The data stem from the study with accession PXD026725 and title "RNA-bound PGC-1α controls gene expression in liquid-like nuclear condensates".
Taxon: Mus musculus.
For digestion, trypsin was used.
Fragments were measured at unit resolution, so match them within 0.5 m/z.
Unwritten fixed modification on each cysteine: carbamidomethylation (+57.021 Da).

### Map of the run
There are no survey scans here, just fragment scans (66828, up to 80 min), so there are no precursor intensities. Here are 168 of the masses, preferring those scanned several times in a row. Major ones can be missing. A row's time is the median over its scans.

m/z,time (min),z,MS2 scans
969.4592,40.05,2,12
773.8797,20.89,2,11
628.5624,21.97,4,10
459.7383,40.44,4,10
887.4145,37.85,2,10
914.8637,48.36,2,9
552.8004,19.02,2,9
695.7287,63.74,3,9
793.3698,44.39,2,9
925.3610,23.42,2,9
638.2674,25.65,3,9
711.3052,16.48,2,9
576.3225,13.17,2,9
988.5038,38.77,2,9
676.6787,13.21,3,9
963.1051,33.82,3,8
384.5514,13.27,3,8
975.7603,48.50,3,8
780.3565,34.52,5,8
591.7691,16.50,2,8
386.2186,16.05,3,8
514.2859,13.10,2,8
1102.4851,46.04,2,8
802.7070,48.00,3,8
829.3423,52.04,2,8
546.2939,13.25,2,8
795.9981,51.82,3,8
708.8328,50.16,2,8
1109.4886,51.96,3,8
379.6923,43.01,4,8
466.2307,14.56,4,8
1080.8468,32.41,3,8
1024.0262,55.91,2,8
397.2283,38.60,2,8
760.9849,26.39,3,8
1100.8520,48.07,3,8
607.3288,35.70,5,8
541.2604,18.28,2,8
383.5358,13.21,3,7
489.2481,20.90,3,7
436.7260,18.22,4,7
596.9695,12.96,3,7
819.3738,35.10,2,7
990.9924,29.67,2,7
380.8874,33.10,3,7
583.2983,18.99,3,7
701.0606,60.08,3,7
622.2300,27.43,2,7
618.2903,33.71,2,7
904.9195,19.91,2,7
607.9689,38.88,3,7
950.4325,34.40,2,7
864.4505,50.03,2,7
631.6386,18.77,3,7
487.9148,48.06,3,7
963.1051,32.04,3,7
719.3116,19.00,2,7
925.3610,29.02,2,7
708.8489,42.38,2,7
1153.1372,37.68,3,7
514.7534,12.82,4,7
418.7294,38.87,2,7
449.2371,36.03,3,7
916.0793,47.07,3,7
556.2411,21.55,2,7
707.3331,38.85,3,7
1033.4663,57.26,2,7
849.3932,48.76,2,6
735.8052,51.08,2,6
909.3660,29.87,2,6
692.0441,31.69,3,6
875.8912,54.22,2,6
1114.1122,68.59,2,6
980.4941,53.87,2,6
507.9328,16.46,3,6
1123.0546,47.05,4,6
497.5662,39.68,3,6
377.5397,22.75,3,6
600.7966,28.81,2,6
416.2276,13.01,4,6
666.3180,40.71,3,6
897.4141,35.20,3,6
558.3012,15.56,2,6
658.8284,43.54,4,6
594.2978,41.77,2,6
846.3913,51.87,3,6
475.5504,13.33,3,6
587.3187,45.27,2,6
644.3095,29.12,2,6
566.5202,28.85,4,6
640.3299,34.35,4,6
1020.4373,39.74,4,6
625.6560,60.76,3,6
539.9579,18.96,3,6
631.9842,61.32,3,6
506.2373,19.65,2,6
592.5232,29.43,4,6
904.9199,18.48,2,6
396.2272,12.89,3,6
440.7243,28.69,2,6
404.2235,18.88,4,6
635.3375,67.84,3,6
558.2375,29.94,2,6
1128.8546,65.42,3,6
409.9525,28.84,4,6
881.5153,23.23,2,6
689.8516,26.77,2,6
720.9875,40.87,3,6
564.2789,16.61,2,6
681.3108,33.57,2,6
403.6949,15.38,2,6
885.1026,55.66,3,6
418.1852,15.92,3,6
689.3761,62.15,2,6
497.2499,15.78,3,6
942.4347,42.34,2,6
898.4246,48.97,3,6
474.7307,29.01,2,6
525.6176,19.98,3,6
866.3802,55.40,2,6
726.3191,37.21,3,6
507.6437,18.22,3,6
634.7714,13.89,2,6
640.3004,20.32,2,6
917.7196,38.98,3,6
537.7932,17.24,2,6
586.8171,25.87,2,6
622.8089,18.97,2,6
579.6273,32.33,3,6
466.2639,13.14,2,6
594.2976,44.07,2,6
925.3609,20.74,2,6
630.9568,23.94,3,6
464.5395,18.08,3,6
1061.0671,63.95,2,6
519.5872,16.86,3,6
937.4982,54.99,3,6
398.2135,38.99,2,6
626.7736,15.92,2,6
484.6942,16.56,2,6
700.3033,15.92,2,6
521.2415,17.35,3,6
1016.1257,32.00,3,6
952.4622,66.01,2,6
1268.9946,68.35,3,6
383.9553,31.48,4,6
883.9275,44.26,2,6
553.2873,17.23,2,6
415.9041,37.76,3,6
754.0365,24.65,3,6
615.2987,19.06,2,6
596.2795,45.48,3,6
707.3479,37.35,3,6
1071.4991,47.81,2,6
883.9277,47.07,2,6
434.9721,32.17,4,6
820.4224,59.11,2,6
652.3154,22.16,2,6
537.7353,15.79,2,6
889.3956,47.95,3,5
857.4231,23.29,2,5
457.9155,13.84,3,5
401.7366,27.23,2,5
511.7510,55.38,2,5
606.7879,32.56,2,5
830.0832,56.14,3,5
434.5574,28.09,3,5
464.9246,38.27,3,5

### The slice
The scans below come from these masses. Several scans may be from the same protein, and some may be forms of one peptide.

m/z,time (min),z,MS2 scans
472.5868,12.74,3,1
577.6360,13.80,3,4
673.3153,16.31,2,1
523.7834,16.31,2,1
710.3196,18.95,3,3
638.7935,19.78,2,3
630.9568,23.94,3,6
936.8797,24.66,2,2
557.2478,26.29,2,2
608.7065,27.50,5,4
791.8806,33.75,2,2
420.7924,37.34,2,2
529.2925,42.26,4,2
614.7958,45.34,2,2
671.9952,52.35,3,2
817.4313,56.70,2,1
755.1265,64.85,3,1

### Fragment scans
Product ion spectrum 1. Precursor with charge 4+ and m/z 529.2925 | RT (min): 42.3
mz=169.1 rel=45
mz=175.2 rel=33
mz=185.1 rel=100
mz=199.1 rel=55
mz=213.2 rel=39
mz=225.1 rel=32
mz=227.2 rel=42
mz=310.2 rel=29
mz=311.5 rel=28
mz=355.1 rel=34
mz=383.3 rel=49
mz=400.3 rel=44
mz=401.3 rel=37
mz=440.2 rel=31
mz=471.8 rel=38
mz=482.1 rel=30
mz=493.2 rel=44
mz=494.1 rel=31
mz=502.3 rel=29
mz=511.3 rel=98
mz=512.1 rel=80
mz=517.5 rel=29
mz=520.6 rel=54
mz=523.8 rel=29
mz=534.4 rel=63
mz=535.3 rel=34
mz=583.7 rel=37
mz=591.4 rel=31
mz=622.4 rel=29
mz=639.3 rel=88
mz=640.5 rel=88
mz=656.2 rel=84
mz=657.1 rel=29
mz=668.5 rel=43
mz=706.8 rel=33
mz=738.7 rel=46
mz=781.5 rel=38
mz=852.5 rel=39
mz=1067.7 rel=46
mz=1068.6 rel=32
Rank 1: SHSAQQPVLVSQALDIHKR
How sure: 99%
Peak assignments: y1 = 175.2; y3 = 440.2; y5 = 668.5; y6 = 781.5; y7 = 852.5; y9 = 1067.7; y9(2+) = 534.4; y10(2+) = 583.7; y11(2+) = 640.5; y13(2+) = 738.7; b2 = 225.1; b4 = 383.3; b5 = 511.3; b6 = 639.3; b6-NH3 = 622.4; y9 isotope = 1068.6

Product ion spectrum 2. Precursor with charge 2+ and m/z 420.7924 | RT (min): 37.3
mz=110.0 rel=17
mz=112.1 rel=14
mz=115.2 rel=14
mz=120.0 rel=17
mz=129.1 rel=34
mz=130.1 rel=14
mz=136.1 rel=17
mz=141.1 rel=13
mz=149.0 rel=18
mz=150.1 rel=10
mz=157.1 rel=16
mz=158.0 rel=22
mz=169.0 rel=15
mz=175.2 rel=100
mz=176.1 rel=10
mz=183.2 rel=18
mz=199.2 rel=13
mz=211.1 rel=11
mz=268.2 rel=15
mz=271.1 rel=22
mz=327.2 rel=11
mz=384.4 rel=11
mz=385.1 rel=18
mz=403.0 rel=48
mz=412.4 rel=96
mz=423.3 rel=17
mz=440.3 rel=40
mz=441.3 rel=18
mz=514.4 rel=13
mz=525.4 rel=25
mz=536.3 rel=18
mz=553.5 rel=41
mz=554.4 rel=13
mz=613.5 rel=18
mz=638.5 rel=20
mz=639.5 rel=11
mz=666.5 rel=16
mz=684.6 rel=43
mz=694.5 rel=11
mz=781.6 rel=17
Rank 1: RAVIILR
How sure: 99%
Peak assignments: y1 = 175.2; y4 = 514.4; y5 = 613.5; y6 = 684.6; b3 = 327.2; b4 = 440.3; b5 = 553.5; b6 = 666.5; y1-H2O = 157.1; b2-NH3 = 211.1; b4-NH3 = 423.3; b5-NH3 = 536.3; a1 = 129.1; a6 = 638.5; b5 isotope = 554.4

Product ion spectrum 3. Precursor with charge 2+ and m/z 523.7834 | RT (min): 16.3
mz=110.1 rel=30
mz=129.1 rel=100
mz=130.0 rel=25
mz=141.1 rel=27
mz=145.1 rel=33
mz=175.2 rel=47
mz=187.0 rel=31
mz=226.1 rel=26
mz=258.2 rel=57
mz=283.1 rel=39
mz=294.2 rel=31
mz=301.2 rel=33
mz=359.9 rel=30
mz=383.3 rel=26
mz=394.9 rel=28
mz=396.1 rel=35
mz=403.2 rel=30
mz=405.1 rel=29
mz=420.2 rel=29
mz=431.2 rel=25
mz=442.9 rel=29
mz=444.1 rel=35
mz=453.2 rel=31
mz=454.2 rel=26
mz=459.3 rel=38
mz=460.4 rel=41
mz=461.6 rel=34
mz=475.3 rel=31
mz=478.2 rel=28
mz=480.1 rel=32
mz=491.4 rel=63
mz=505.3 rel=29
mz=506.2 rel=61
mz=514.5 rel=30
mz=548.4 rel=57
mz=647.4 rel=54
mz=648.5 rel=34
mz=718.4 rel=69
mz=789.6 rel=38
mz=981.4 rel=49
Rank 1: ADAAAVSASKR
How sure: 99%
Peak assignments: y1 = 175.2; y5 = 548.4; y6 = 647.4; y7 = 718.4; y7(2+) = 359.9; y8 = 789.6; y9(2+) = 431.2; b2 = 187.0; b3 = 258.2; a4 = 301.2

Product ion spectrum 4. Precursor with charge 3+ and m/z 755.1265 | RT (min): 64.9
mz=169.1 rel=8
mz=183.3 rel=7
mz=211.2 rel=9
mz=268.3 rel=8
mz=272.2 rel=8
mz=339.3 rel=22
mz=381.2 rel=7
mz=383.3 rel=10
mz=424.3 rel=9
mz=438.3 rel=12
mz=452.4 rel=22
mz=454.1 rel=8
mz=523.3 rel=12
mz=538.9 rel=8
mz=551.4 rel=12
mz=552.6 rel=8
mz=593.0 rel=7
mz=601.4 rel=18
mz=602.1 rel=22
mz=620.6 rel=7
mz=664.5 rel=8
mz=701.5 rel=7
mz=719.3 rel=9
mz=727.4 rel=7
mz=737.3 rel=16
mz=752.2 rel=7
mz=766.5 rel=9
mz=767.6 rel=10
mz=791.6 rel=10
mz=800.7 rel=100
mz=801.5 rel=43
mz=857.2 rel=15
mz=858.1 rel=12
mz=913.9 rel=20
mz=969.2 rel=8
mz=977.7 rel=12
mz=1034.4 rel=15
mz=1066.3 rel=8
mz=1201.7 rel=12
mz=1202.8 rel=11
Rank 1: VPLQLIPTSLPPQIPAGLRPR
How sure: 99%
Peak assignments: y2 = 272.2; y7 = 766.5; y11 = 1201.7; y11(2+) = 601.4; y13(2+) = 701.5; y14(2+) = 752.2; y15(2+) = 800.7; y16(2+) = 857.2; y17(2+) = 913.9; y18(2+) = 977.7; y19(2+) = 1034.4; b4 = 438.3; b5 = 551.4; b6 = 664.5; b7(2+) = 381.2; y15-H2O(2+) = 791.6; a2 = 169.1; y11 isotope = 1202.8

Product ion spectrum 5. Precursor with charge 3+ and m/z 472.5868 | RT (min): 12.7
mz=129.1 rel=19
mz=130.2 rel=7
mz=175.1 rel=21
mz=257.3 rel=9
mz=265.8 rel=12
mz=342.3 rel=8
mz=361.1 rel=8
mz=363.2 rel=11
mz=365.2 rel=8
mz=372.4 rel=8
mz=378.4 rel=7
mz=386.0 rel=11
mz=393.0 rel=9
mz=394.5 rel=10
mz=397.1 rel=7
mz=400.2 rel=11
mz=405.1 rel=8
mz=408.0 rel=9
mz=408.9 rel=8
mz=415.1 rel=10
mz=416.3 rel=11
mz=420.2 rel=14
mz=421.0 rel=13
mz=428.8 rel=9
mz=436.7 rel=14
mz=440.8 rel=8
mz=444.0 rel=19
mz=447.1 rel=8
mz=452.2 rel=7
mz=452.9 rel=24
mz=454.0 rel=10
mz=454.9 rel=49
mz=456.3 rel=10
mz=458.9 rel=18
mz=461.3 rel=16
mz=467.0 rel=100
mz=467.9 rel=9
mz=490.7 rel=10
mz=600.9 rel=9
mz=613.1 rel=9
Rank 1: no peptide assigned

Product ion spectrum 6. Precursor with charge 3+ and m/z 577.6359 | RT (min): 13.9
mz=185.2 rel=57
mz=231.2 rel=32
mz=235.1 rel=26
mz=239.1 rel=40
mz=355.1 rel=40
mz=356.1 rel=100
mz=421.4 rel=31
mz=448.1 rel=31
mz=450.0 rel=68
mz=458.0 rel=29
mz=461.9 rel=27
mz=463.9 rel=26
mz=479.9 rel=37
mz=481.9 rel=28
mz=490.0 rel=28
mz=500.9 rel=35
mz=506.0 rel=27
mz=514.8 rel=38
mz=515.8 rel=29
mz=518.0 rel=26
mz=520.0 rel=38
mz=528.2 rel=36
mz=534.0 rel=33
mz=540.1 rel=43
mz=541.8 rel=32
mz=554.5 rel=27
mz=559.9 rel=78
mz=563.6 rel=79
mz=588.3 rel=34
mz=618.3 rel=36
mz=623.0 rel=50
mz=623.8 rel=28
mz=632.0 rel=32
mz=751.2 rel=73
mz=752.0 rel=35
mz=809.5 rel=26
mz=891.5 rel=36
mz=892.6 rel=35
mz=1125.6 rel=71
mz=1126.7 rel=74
Rank 1: IVQKHPHTGDGKEER
How sure: 90%
Peak assignments: y5 = 618.3; y8 = 891.5; y9(2+) = 514.8; y10 = 1125.6; y10(2+) = 563.6; y11(2+) = 632.0; y14(2+) = 809.5; y14(3+) = 540.1; b4(2+) = 235.1; b14(3+) = 520.0; y9-H2O(2+) = 506.0; y10-H2O(2+) = 554.5; a2 = 185.2

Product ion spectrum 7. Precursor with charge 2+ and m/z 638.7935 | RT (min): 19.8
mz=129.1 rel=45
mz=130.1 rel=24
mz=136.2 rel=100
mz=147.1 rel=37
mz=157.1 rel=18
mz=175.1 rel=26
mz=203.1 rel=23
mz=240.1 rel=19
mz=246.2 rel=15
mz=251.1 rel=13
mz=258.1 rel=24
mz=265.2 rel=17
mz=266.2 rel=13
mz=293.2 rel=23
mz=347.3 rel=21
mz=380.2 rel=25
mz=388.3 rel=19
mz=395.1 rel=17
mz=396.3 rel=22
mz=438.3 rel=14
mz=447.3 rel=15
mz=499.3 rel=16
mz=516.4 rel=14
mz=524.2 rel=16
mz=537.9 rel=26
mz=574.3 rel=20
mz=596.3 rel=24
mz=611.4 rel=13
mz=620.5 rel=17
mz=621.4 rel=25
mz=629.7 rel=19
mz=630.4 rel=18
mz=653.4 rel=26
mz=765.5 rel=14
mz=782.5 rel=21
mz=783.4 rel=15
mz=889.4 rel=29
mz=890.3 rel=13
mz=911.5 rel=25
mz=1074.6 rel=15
Rank 1: SDYEEHQLQK
How sure: 99%
Peak assignments: y1 = 147.1; y3 = 388.3; y4 = 516.4; y5 = 653.4; y6 = 782.5; y7 = 911.5; y8 = 1074.6; y8(2+) = 537.9; b2 = 203.1; b7 = 889.4; y1-H2O = 129.1; y2-NH3 = 258.1; y4-NH3 = 499.3; y6-NH3 = 765.5; a2 = 175.1; parent-H2O(2+) = 629.7; imm. Y = 136.2; b7 isotope = 890.3

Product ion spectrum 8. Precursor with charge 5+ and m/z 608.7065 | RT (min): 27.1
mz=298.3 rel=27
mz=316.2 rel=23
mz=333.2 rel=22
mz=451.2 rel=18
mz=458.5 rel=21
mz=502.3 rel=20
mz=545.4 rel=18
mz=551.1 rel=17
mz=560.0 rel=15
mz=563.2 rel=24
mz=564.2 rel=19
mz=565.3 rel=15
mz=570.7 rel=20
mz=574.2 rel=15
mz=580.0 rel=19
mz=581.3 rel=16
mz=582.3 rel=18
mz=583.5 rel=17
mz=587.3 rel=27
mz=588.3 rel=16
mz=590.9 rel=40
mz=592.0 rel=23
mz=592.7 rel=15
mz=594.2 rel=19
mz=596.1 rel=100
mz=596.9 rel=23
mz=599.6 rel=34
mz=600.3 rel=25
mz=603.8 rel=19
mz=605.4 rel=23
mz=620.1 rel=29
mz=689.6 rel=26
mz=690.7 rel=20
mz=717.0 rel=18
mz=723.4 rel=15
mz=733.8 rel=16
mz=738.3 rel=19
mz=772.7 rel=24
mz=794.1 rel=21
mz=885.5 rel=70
Rank 1: GDKDFPPAAAQVAHQKPHASM(ox)DKHVSPR isolated at M+1
How sure: 65%
Runners-up: GDKDFPPAAAQVAHQKP(ox)HASMDKHVSPR isolated at M+1 (10%); another sequence or form (25%)
Positional isomers that this scan does not fully resolve.
Peak assignments (best match): y4 = 458.5; y5(2+) = 298.3; y6 = 723.4; y15(2+) = 885.5; y15(3+) = 590.9; b5 = 563.2; b12(2+) = 599.6

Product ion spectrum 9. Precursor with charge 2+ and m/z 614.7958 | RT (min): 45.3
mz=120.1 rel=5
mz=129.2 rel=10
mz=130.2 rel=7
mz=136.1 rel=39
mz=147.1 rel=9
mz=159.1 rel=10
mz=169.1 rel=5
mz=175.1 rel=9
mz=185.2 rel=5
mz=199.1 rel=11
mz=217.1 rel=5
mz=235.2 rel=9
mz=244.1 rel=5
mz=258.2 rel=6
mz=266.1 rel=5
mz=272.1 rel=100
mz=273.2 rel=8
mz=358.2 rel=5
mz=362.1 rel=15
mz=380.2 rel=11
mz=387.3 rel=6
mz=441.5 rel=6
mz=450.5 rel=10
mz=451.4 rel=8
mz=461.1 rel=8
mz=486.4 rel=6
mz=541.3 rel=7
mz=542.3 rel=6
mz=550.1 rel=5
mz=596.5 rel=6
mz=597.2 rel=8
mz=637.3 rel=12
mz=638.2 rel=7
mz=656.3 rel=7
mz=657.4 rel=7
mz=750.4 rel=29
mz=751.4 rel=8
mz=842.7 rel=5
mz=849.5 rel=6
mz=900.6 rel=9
Rank 1: ESYVLSYDPR
How sure: 99%
Peak assignments: y1 = 175.1; y2 = 272.1; y3 = 387.3; y5 = 637.3; y6 = 750.4; y7 = 849.5; b2 = 217.1; b3 = 380.2; y9-H2O(2+) = 541.3; b2-H2O = 199.1; b3-H2O = 362.1; b4-H2O = 461.1; imm. Y = 136.1; y6 isotope = 751.4

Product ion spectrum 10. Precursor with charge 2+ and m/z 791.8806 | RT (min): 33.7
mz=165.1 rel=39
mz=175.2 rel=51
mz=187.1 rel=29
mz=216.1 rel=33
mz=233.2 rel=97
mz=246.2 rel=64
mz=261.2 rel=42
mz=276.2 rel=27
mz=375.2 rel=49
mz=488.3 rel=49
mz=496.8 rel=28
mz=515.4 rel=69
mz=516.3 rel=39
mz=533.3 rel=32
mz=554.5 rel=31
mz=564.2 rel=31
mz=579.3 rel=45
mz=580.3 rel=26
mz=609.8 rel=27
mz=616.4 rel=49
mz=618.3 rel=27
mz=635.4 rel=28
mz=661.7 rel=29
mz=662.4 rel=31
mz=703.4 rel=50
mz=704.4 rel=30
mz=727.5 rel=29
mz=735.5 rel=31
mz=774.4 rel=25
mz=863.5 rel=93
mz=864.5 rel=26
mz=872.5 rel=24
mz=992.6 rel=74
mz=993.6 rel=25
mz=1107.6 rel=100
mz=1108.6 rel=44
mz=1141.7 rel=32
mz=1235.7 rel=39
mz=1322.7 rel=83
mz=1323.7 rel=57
Rank 1: LFSQDECSKIEAR
How sure: 99%
Peak assignments: y1 = 175.2; y2 = 246.2; y3 = 375.2; y4 = 488.3; y5 = 616.4; y6 = 703.4; y7 = 863.5; y8 = 992.6; y8(2+) = 496.8; y9 = 1107.6; y9(2+) = 554.5; y10 = 1235.7; y10(2+) = 618.3; y11 = 1322.7; y11(2+) = 661.7; y12(2+) = 735.5; b2 = 261.2; a2 = 233.2; y6 isotope = 704.4; y7 isotope = 864.5; y8 isotope = 993.6; y9 isotope = 1108.6; y11 isotope = 1323.7

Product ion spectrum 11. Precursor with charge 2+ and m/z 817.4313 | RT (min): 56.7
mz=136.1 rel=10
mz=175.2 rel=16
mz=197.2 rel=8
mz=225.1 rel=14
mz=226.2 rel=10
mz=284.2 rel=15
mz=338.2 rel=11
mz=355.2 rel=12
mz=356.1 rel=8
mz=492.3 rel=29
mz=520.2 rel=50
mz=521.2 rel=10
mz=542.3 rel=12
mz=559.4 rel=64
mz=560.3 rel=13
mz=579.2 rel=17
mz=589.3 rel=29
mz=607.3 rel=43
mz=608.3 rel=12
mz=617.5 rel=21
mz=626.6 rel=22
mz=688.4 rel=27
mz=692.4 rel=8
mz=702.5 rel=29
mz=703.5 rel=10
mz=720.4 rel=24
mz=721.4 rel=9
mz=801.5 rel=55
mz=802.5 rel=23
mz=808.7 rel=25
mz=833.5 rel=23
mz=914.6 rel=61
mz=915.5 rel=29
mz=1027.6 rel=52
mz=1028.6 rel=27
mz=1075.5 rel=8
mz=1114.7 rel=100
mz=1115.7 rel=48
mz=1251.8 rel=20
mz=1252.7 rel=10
Rank 1: not identified

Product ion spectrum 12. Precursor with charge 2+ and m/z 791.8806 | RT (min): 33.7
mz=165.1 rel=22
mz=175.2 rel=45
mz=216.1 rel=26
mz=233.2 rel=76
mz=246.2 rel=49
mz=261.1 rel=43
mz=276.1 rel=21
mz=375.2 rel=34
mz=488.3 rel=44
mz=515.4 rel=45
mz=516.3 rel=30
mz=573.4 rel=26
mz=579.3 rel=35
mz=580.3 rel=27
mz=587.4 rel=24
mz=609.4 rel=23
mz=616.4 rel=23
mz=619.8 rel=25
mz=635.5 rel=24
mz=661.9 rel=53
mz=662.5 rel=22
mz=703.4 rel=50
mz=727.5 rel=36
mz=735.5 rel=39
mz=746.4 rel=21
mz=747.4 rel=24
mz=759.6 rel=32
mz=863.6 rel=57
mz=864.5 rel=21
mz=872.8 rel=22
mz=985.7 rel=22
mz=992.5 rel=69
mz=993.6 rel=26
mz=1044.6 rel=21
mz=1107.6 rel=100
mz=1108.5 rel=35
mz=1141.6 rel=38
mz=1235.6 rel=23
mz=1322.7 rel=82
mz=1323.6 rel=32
Same precursor as scan 10 and at about the same time. Shared peaks include that scan's y6, y7, y8, y9, y10, y11, y11(2+) and y12(2+).
Rank 1: LFSQDECSKIEAR
How sure: 99%
Peak assignments: y1 = 175.2; y2 = 246.2; y3 = 375.2; y4 = 488.3; y5 = 616.4; y6 = 703.4; y7 = 863.6; y8 = 992.5; y9 = 1107.6; y10 = 1235.6; y11 = 1322.7; y11(2+) = 661.9; y12(2+) = 735.5; b2 = 261.1; y10-H2O(2+) = 609.4; b5-H2O = 573.4; a2 = 233.2; y7 isotope = 864.5; y8 isotope = 993.6; y9 isotope = 1108.5; y11 isotope = 1323.6

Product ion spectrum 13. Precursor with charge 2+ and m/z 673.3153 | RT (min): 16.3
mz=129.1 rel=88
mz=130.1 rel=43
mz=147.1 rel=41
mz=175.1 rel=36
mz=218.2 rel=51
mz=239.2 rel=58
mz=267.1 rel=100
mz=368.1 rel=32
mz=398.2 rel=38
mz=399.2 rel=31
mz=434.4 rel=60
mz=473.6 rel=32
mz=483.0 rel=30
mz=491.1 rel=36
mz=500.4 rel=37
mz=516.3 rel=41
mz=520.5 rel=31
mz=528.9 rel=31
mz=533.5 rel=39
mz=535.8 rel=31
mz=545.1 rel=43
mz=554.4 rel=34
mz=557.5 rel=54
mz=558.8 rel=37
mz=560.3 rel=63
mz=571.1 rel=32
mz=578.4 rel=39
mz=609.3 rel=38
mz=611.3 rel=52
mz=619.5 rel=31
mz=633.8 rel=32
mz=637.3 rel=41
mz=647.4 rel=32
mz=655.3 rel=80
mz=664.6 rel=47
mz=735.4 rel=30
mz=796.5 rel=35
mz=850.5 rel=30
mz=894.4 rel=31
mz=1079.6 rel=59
Rank 1: HETQDTTVSEAK
How sure: 99%
Peak assignments: y1 = 147.1; y2 = 218.2; y4 = 434.4; y5 = 533.5; y7 = 735.4; y8 = 850.5; y10 = 1079.6; b2 = 267.1; b3 = 368.1; b5 = 611.3; y1-H2O = 129.1; b8-H2O = 894.4; a2 = 239.2; parent-H2O(2+) = 664.6

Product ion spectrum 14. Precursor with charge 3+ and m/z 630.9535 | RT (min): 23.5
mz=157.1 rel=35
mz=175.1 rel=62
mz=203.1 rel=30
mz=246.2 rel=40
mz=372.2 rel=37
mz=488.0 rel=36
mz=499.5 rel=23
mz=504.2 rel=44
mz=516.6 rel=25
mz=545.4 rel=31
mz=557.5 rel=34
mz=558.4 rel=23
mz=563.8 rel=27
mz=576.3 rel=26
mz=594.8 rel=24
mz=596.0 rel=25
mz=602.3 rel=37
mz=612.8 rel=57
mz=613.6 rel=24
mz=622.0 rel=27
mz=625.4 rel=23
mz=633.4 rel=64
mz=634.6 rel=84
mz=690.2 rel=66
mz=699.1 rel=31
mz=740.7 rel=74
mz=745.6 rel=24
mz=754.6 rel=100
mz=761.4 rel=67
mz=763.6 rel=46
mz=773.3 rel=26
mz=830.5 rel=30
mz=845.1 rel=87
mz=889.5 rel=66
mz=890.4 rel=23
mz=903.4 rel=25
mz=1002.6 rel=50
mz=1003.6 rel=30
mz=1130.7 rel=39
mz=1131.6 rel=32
Relative to scan 7, this peptide measures about 614.27 Da heavier. Recurring here: scan 7's b2. Shifted by that mass, divided by the ion's charge: that scan's y4 to 1130.7 (y9 here), y8(2+) to 845.1 (y13(2+) here).
Rank 1: SDYEEHQLQKEEEAR
How sure: 99%
Peak assignments: y2 = 246.2; y4 = 504.2; y5 = 633.4; y9 = 1130.7; y10(2+) = 634.6; y11(2+) = 699.1; y12(2+) = 763.6; y13(2+) = 845.1; y13(3+) = 563.8; y14(3+) = 602.3; b2 = 203.1; y1 or a2 = 175.1; y6 or b6 = 761.4; y7 or b7 = 889.5; y8 or b8 = 1002.6; y9 isotope = 1131.6

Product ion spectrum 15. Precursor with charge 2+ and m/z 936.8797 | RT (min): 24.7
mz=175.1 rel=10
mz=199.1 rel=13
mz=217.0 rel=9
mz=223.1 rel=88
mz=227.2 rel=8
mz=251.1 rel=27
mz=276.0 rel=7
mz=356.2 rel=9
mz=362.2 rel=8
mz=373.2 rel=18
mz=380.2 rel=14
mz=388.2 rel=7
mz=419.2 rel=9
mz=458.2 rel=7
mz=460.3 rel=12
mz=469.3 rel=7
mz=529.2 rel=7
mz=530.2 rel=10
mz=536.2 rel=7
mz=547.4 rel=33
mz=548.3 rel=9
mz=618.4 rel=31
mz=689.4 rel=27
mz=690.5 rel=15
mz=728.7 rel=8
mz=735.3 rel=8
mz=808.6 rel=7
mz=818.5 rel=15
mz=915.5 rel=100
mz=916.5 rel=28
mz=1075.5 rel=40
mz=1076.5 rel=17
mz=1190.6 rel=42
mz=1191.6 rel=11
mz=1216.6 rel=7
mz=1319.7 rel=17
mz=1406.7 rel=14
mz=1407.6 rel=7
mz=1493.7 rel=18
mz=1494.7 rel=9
Rank 1: SYESSEDCPEAASSPTR
How sure: 99%
Peak assignments: y1 = 175.1; y3 = 373.2; y4 = 460.3; y5 = 547.4; y6 = 618.4; y7 = 689.4; y8 = 818.5; y9 = 915.5; y9(2+) = 458.2; y10 = 1075.5; y11 = 1190.6; y12 = 1319.7; y13 = 1406.7; y14 = 1493.7; b2 = 251.1; b3 = 380.2; y3-NH3 = 356.2; b3-H2O = 362.2; b5-H2O = 536.2; a2 = 223.1; y5 isotope = 548.3; y7 isotope = 690.5; y9 isotope = 916.5; y10 isotope = 1076.5; y11 isotope = 1191.6; y13 isotope = 1407.6; y14 isotope = 1494.7

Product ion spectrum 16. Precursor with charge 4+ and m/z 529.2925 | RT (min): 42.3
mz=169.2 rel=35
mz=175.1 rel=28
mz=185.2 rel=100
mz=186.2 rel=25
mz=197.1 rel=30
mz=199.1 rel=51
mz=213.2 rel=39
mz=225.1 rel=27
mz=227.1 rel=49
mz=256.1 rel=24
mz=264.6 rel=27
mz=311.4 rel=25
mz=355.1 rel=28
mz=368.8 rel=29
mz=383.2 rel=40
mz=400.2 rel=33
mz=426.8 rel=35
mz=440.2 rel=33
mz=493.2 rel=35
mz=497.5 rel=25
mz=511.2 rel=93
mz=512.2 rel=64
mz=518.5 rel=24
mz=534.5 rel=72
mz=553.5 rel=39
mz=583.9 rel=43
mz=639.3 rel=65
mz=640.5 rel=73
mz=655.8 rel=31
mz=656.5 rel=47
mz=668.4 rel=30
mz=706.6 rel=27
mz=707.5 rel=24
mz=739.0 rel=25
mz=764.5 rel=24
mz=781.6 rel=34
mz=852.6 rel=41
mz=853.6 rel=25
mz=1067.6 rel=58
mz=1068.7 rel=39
Same precursor as scan 1 and at about the same time. The peaks in common include scan 1's y1, y3, y5, y7, y9, y9(2+), y10(2+) and y11(2+).
Rank 1: SHSAQQPVLVSQALDIHKR
How sure: 99%
Peak assignments: y1 = 175.1; y3 = 440.2; y4 = 553.5; y5 = 668.4; y7 = 852.6; y7(2+) = 426.8; y9 = 1067.6; y9(2+) = 534.5; y10(2+) = 583.9; y11(2+) = 640.5; b2 = 225.1; b4 = 383.2; b5 = 511.2; b5(2+) = 256.1; b6 = 639.3; b7(2+) = 368.8; y6-NH3 = 764.5; b5-H2O = 493.2; a2 = 197.1; a4 = 355.1; y6 or b15(2+) = 781.6; y7 isotope = 853.6; y9 isotope = 1068.7

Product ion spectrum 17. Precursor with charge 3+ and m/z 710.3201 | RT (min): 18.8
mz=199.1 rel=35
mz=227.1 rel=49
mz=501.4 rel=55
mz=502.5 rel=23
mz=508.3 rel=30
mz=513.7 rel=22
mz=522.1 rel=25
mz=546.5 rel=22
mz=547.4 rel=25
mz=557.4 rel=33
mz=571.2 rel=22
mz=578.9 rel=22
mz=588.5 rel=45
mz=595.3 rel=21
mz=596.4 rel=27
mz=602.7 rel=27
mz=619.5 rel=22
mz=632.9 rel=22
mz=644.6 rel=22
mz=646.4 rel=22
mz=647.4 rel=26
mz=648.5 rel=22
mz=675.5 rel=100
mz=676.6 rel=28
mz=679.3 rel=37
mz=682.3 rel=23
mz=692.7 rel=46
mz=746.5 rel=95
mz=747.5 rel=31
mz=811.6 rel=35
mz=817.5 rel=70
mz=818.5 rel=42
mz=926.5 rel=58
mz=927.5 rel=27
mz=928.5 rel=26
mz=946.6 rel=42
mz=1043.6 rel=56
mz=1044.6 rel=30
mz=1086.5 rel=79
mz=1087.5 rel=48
Rank 1: KSYESSEDCPEAASSPTRK
How sure: 99%
Peak assignments: y4 = 501.4; y5 = 588.5; y6 = 675.5; y7 = 746.5; y8 = 817.5; y9 = 946.6; y10 = 1043.6; y10(2+) = 522.1; y11(2+) = 602.7; y15(2+) = 811.6; b4 = 508.3; b5 = 595.3; b6 = 682.3; b8 = 926.5; b9 = 1086.5; b12(2+) = 692.7; y4 isotope = 502.5; y6 isotope = 676.6; y7 isotope = 747.5; y8 isotope = 818.5; b8 isotope = 927.5; y10 isotope = 1044.6; b9 isotope = 1087.5

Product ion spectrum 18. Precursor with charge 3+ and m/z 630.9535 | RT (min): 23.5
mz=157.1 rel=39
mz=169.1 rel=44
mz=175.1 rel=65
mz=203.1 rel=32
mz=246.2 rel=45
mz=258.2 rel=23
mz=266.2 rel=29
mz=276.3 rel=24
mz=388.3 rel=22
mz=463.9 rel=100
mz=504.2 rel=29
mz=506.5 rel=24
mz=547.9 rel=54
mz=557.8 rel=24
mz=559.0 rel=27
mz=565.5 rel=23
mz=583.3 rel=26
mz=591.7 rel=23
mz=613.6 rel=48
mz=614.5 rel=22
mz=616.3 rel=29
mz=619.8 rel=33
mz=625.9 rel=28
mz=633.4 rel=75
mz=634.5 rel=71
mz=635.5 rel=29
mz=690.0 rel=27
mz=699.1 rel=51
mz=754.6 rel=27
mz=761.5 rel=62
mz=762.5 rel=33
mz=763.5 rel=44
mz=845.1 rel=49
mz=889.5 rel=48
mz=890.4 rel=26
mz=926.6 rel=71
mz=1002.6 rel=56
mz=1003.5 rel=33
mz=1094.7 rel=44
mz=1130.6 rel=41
Same precursor as scan 14 and at about the same time. Shared peaks include that scan's b2, y2, y4, y5, y11(2+), y12(2+) and y13(2+).
Rank 1: SDYEEHQLQKEEEAR
How sure: 99%
Peak assignments: y2 = 246.2; y4 = 504.2; y5 = 633.4; y6 = 761.5; y11(2+) = 699.1; y12(2+) = 763.5; y13(2+) = 845.1; b2 = 203.1; b12(3+) = 506.5; y5-NH3 = 616.3; y11-H2O(2+) = 690.0; y12-H2O(2+) = 754.6; y1 or a2 = 175.1; y7 or b7 = 889.5; y8 or b8 = 1002.6; y9 or b9 = 1130.6; y6 isotope = 762.5

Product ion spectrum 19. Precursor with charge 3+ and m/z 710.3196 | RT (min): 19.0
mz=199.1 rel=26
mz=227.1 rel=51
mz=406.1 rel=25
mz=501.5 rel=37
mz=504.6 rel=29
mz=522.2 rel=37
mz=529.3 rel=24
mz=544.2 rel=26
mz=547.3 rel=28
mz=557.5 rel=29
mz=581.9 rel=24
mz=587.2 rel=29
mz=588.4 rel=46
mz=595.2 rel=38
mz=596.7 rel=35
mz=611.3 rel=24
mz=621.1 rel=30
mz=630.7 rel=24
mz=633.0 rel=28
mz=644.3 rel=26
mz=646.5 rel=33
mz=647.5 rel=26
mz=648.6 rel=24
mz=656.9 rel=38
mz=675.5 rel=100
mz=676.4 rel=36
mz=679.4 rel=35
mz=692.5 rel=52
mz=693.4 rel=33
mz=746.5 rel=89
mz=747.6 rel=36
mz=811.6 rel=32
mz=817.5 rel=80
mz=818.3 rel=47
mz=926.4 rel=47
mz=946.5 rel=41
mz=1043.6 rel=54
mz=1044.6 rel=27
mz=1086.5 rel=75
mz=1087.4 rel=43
Same precursor as scan 17 and at about the same time. The peaks in common include that scan's y5, y6, y7, y8, y9, y10, y10(2+) and y15(2+).
Rank 1: KSYESSEDCPEAASSPTRK
How sure: 99%
Peak assignments: y4 = 501.5; y5 = 588.4; y6 = 675.5; y7 = 746.5; y8 = 817.5; y9 = 946.5; y10 = 1043.6; y10(2+) = 522.2; y15(2+) = 811.6; b5 = 595.2; b7(2+) = 406.1; b8 = 926.4; b9 = 1086.5; b9(2+) = 544.2; b11(2+) = 656.9; b12(2+) = 692.5; b2-NH3 = 199.1; y6 isotope = 676.4; y7 isotope = 747.6; y8 isotope = 818.3; y10 isotope = 1044.6; b9 isotope = 1087.4

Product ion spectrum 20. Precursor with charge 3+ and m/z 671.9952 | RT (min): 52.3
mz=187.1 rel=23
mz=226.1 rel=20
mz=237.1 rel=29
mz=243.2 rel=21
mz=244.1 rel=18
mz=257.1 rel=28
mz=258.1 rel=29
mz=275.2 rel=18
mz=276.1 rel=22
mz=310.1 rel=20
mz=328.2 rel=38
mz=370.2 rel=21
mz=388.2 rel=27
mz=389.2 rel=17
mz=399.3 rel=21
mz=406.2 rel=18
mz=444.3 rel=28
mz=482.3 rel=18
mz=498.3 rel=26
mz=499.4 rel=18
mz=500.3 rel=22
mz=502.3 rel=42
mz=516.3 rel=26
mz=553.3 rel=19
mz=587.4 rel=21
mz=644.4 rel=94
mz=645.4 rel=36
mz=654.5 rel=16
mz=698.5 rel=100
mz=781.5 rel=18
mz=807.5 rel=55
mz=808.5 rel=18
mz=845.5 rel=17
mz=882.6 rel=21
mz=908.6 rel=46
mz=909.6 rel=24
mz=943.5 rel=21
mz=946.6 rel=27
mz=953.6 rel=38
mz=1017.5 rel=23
Rank 1: NKYFFGEGYTYGAQLQK
How sure: 99%
Peak assignments: y2 = 275.2; y4 = 516.3; y5 = 587.4; y6 = 644.4; y7 = 807.5; y8 = 908.6; b2 = 243.2; b3 = 406.2; b4 = 553.3; b8 = 943.5; y2-H2O = 257.1; y3-H2O = 370.2; y4-H2O = 498.3; b2-NH3 = 226.1; y3 or b3-H2O = 388.2; y6 isotope = 645.4; y7 isotope = 808.5; y8 isotope = 909.6

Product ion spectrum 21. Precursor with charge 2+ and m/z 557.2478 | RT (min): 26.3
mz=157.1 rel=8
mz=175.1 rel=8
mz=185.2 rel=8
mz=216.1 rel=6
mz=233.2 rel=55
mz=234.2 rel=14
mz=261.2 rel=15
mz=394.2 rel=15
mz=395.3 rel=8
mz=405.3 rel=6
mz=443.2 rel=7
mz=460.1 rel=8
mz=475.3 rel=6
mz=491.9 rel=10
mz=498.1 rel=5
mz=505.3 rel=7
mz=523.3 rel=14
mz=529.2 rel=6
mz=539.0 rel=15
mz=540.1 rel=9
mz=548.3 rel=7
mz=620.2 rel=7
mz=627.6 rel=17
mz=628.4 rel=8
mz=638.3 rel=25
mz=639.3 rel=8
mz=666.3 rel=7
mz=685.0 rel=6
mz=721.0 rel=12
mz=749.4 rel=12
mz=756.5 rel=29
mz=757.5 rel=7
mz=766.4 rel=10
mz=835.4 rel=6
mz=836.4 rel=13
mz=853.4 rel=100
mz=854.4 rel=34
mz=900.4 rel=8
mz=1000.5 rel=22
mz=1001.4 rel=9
Against scan 10, this peptide measures about 469.27 Da lighter. The peaks in common include scan 10's b2. Shifted by that mass: that scan's y6 to 234.2 (y2 here), y7 to 394.2 (y3 here), y8 to 523.3 (y4 here), y9 to 638.3 (y5 here), y10 to 766.4 (y6 here).
Rank 1: LFSQDECSK
How sure: 99%
Peak assignments: y2 = 234.2; y3 = 394.2; y4 = 523.3; y5 = 638.3; y6 = 766.4; y7 = 853.4; y8 = 1000.5; b2 = 261.2; y2-H2O = 216.1; y4-H2O = 505.3; y6-NH3 = 749.4; y7-H2O = 835.4; y7-NH3 = 836.4; y8-H2O(2+) = 491.9; a2 = 233.2; parent-H2O(2+) = 548.3; y5 isotope = 639.3; y7 isotope = 854.4; y8 isotope = 1001.4

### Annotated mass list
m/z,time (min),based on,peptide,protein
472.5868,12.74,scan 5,unassigned,-
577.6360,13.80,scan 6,IVQKHPHTGDGKEER,Dap
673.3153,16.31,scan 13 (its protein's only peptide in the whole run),HETQDTTVSEAK,Rfx5 (rests on one peptide)
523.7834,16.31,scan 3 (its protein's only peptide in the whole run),ADAAAVSASKR,Dut (rests on one peptide)
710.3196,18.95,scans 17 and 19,KSYESSEDCPEAASSPTRK,Alkbh5
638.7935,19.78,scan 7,SDYEEHQLQK,Alkbh5
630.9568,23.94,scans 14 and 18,SDYEEHQLQKEEEAR,Alkbh5
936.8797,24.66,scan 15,SYESSEDCPEAASSPTR,Alkbh5
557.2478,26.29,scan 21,LFSQDECSK,Alkbh5
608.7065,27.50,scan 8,GDKDFPPAAAQVAHQKPHASM(ox)DKHVSPR isolated at M+1 (uncertain),"Dap, if the peptide is right"
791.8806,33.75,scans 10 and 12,LFSQDECSKIEAR,Alkbh5
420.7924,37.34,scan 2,RAVIILR,Alkbh5 (or a close relative)
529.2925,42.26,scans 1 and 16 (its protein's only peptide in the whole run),SHSAQQPVLVSQALDIHKR,Trps1 (rests on one peptide)
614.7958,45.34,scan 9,ESYVLSYDPR,Endog
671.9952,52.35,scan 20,NKYFFGEGYTYGAQLQK,Alkbh5
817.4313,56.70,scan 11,unassigned,-
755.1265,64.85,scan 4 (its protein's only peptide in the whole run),VPLQLIPTSLPPQIPAGLRPR,Polr1g (rests on one peptide)

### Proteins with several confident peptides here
- Scans 2, 7, 10, 12, 14, 15, 17, 18, 19, 20 and 21: 8 peptides of RNA demethylase ALKBH5 (Alkbh5, Q3TSG4). These scans cover residues 70-84, 95-107, 132-148, 278-284 and 371-389 of its 395 residues. 1 of the peptides could also come from a close relative.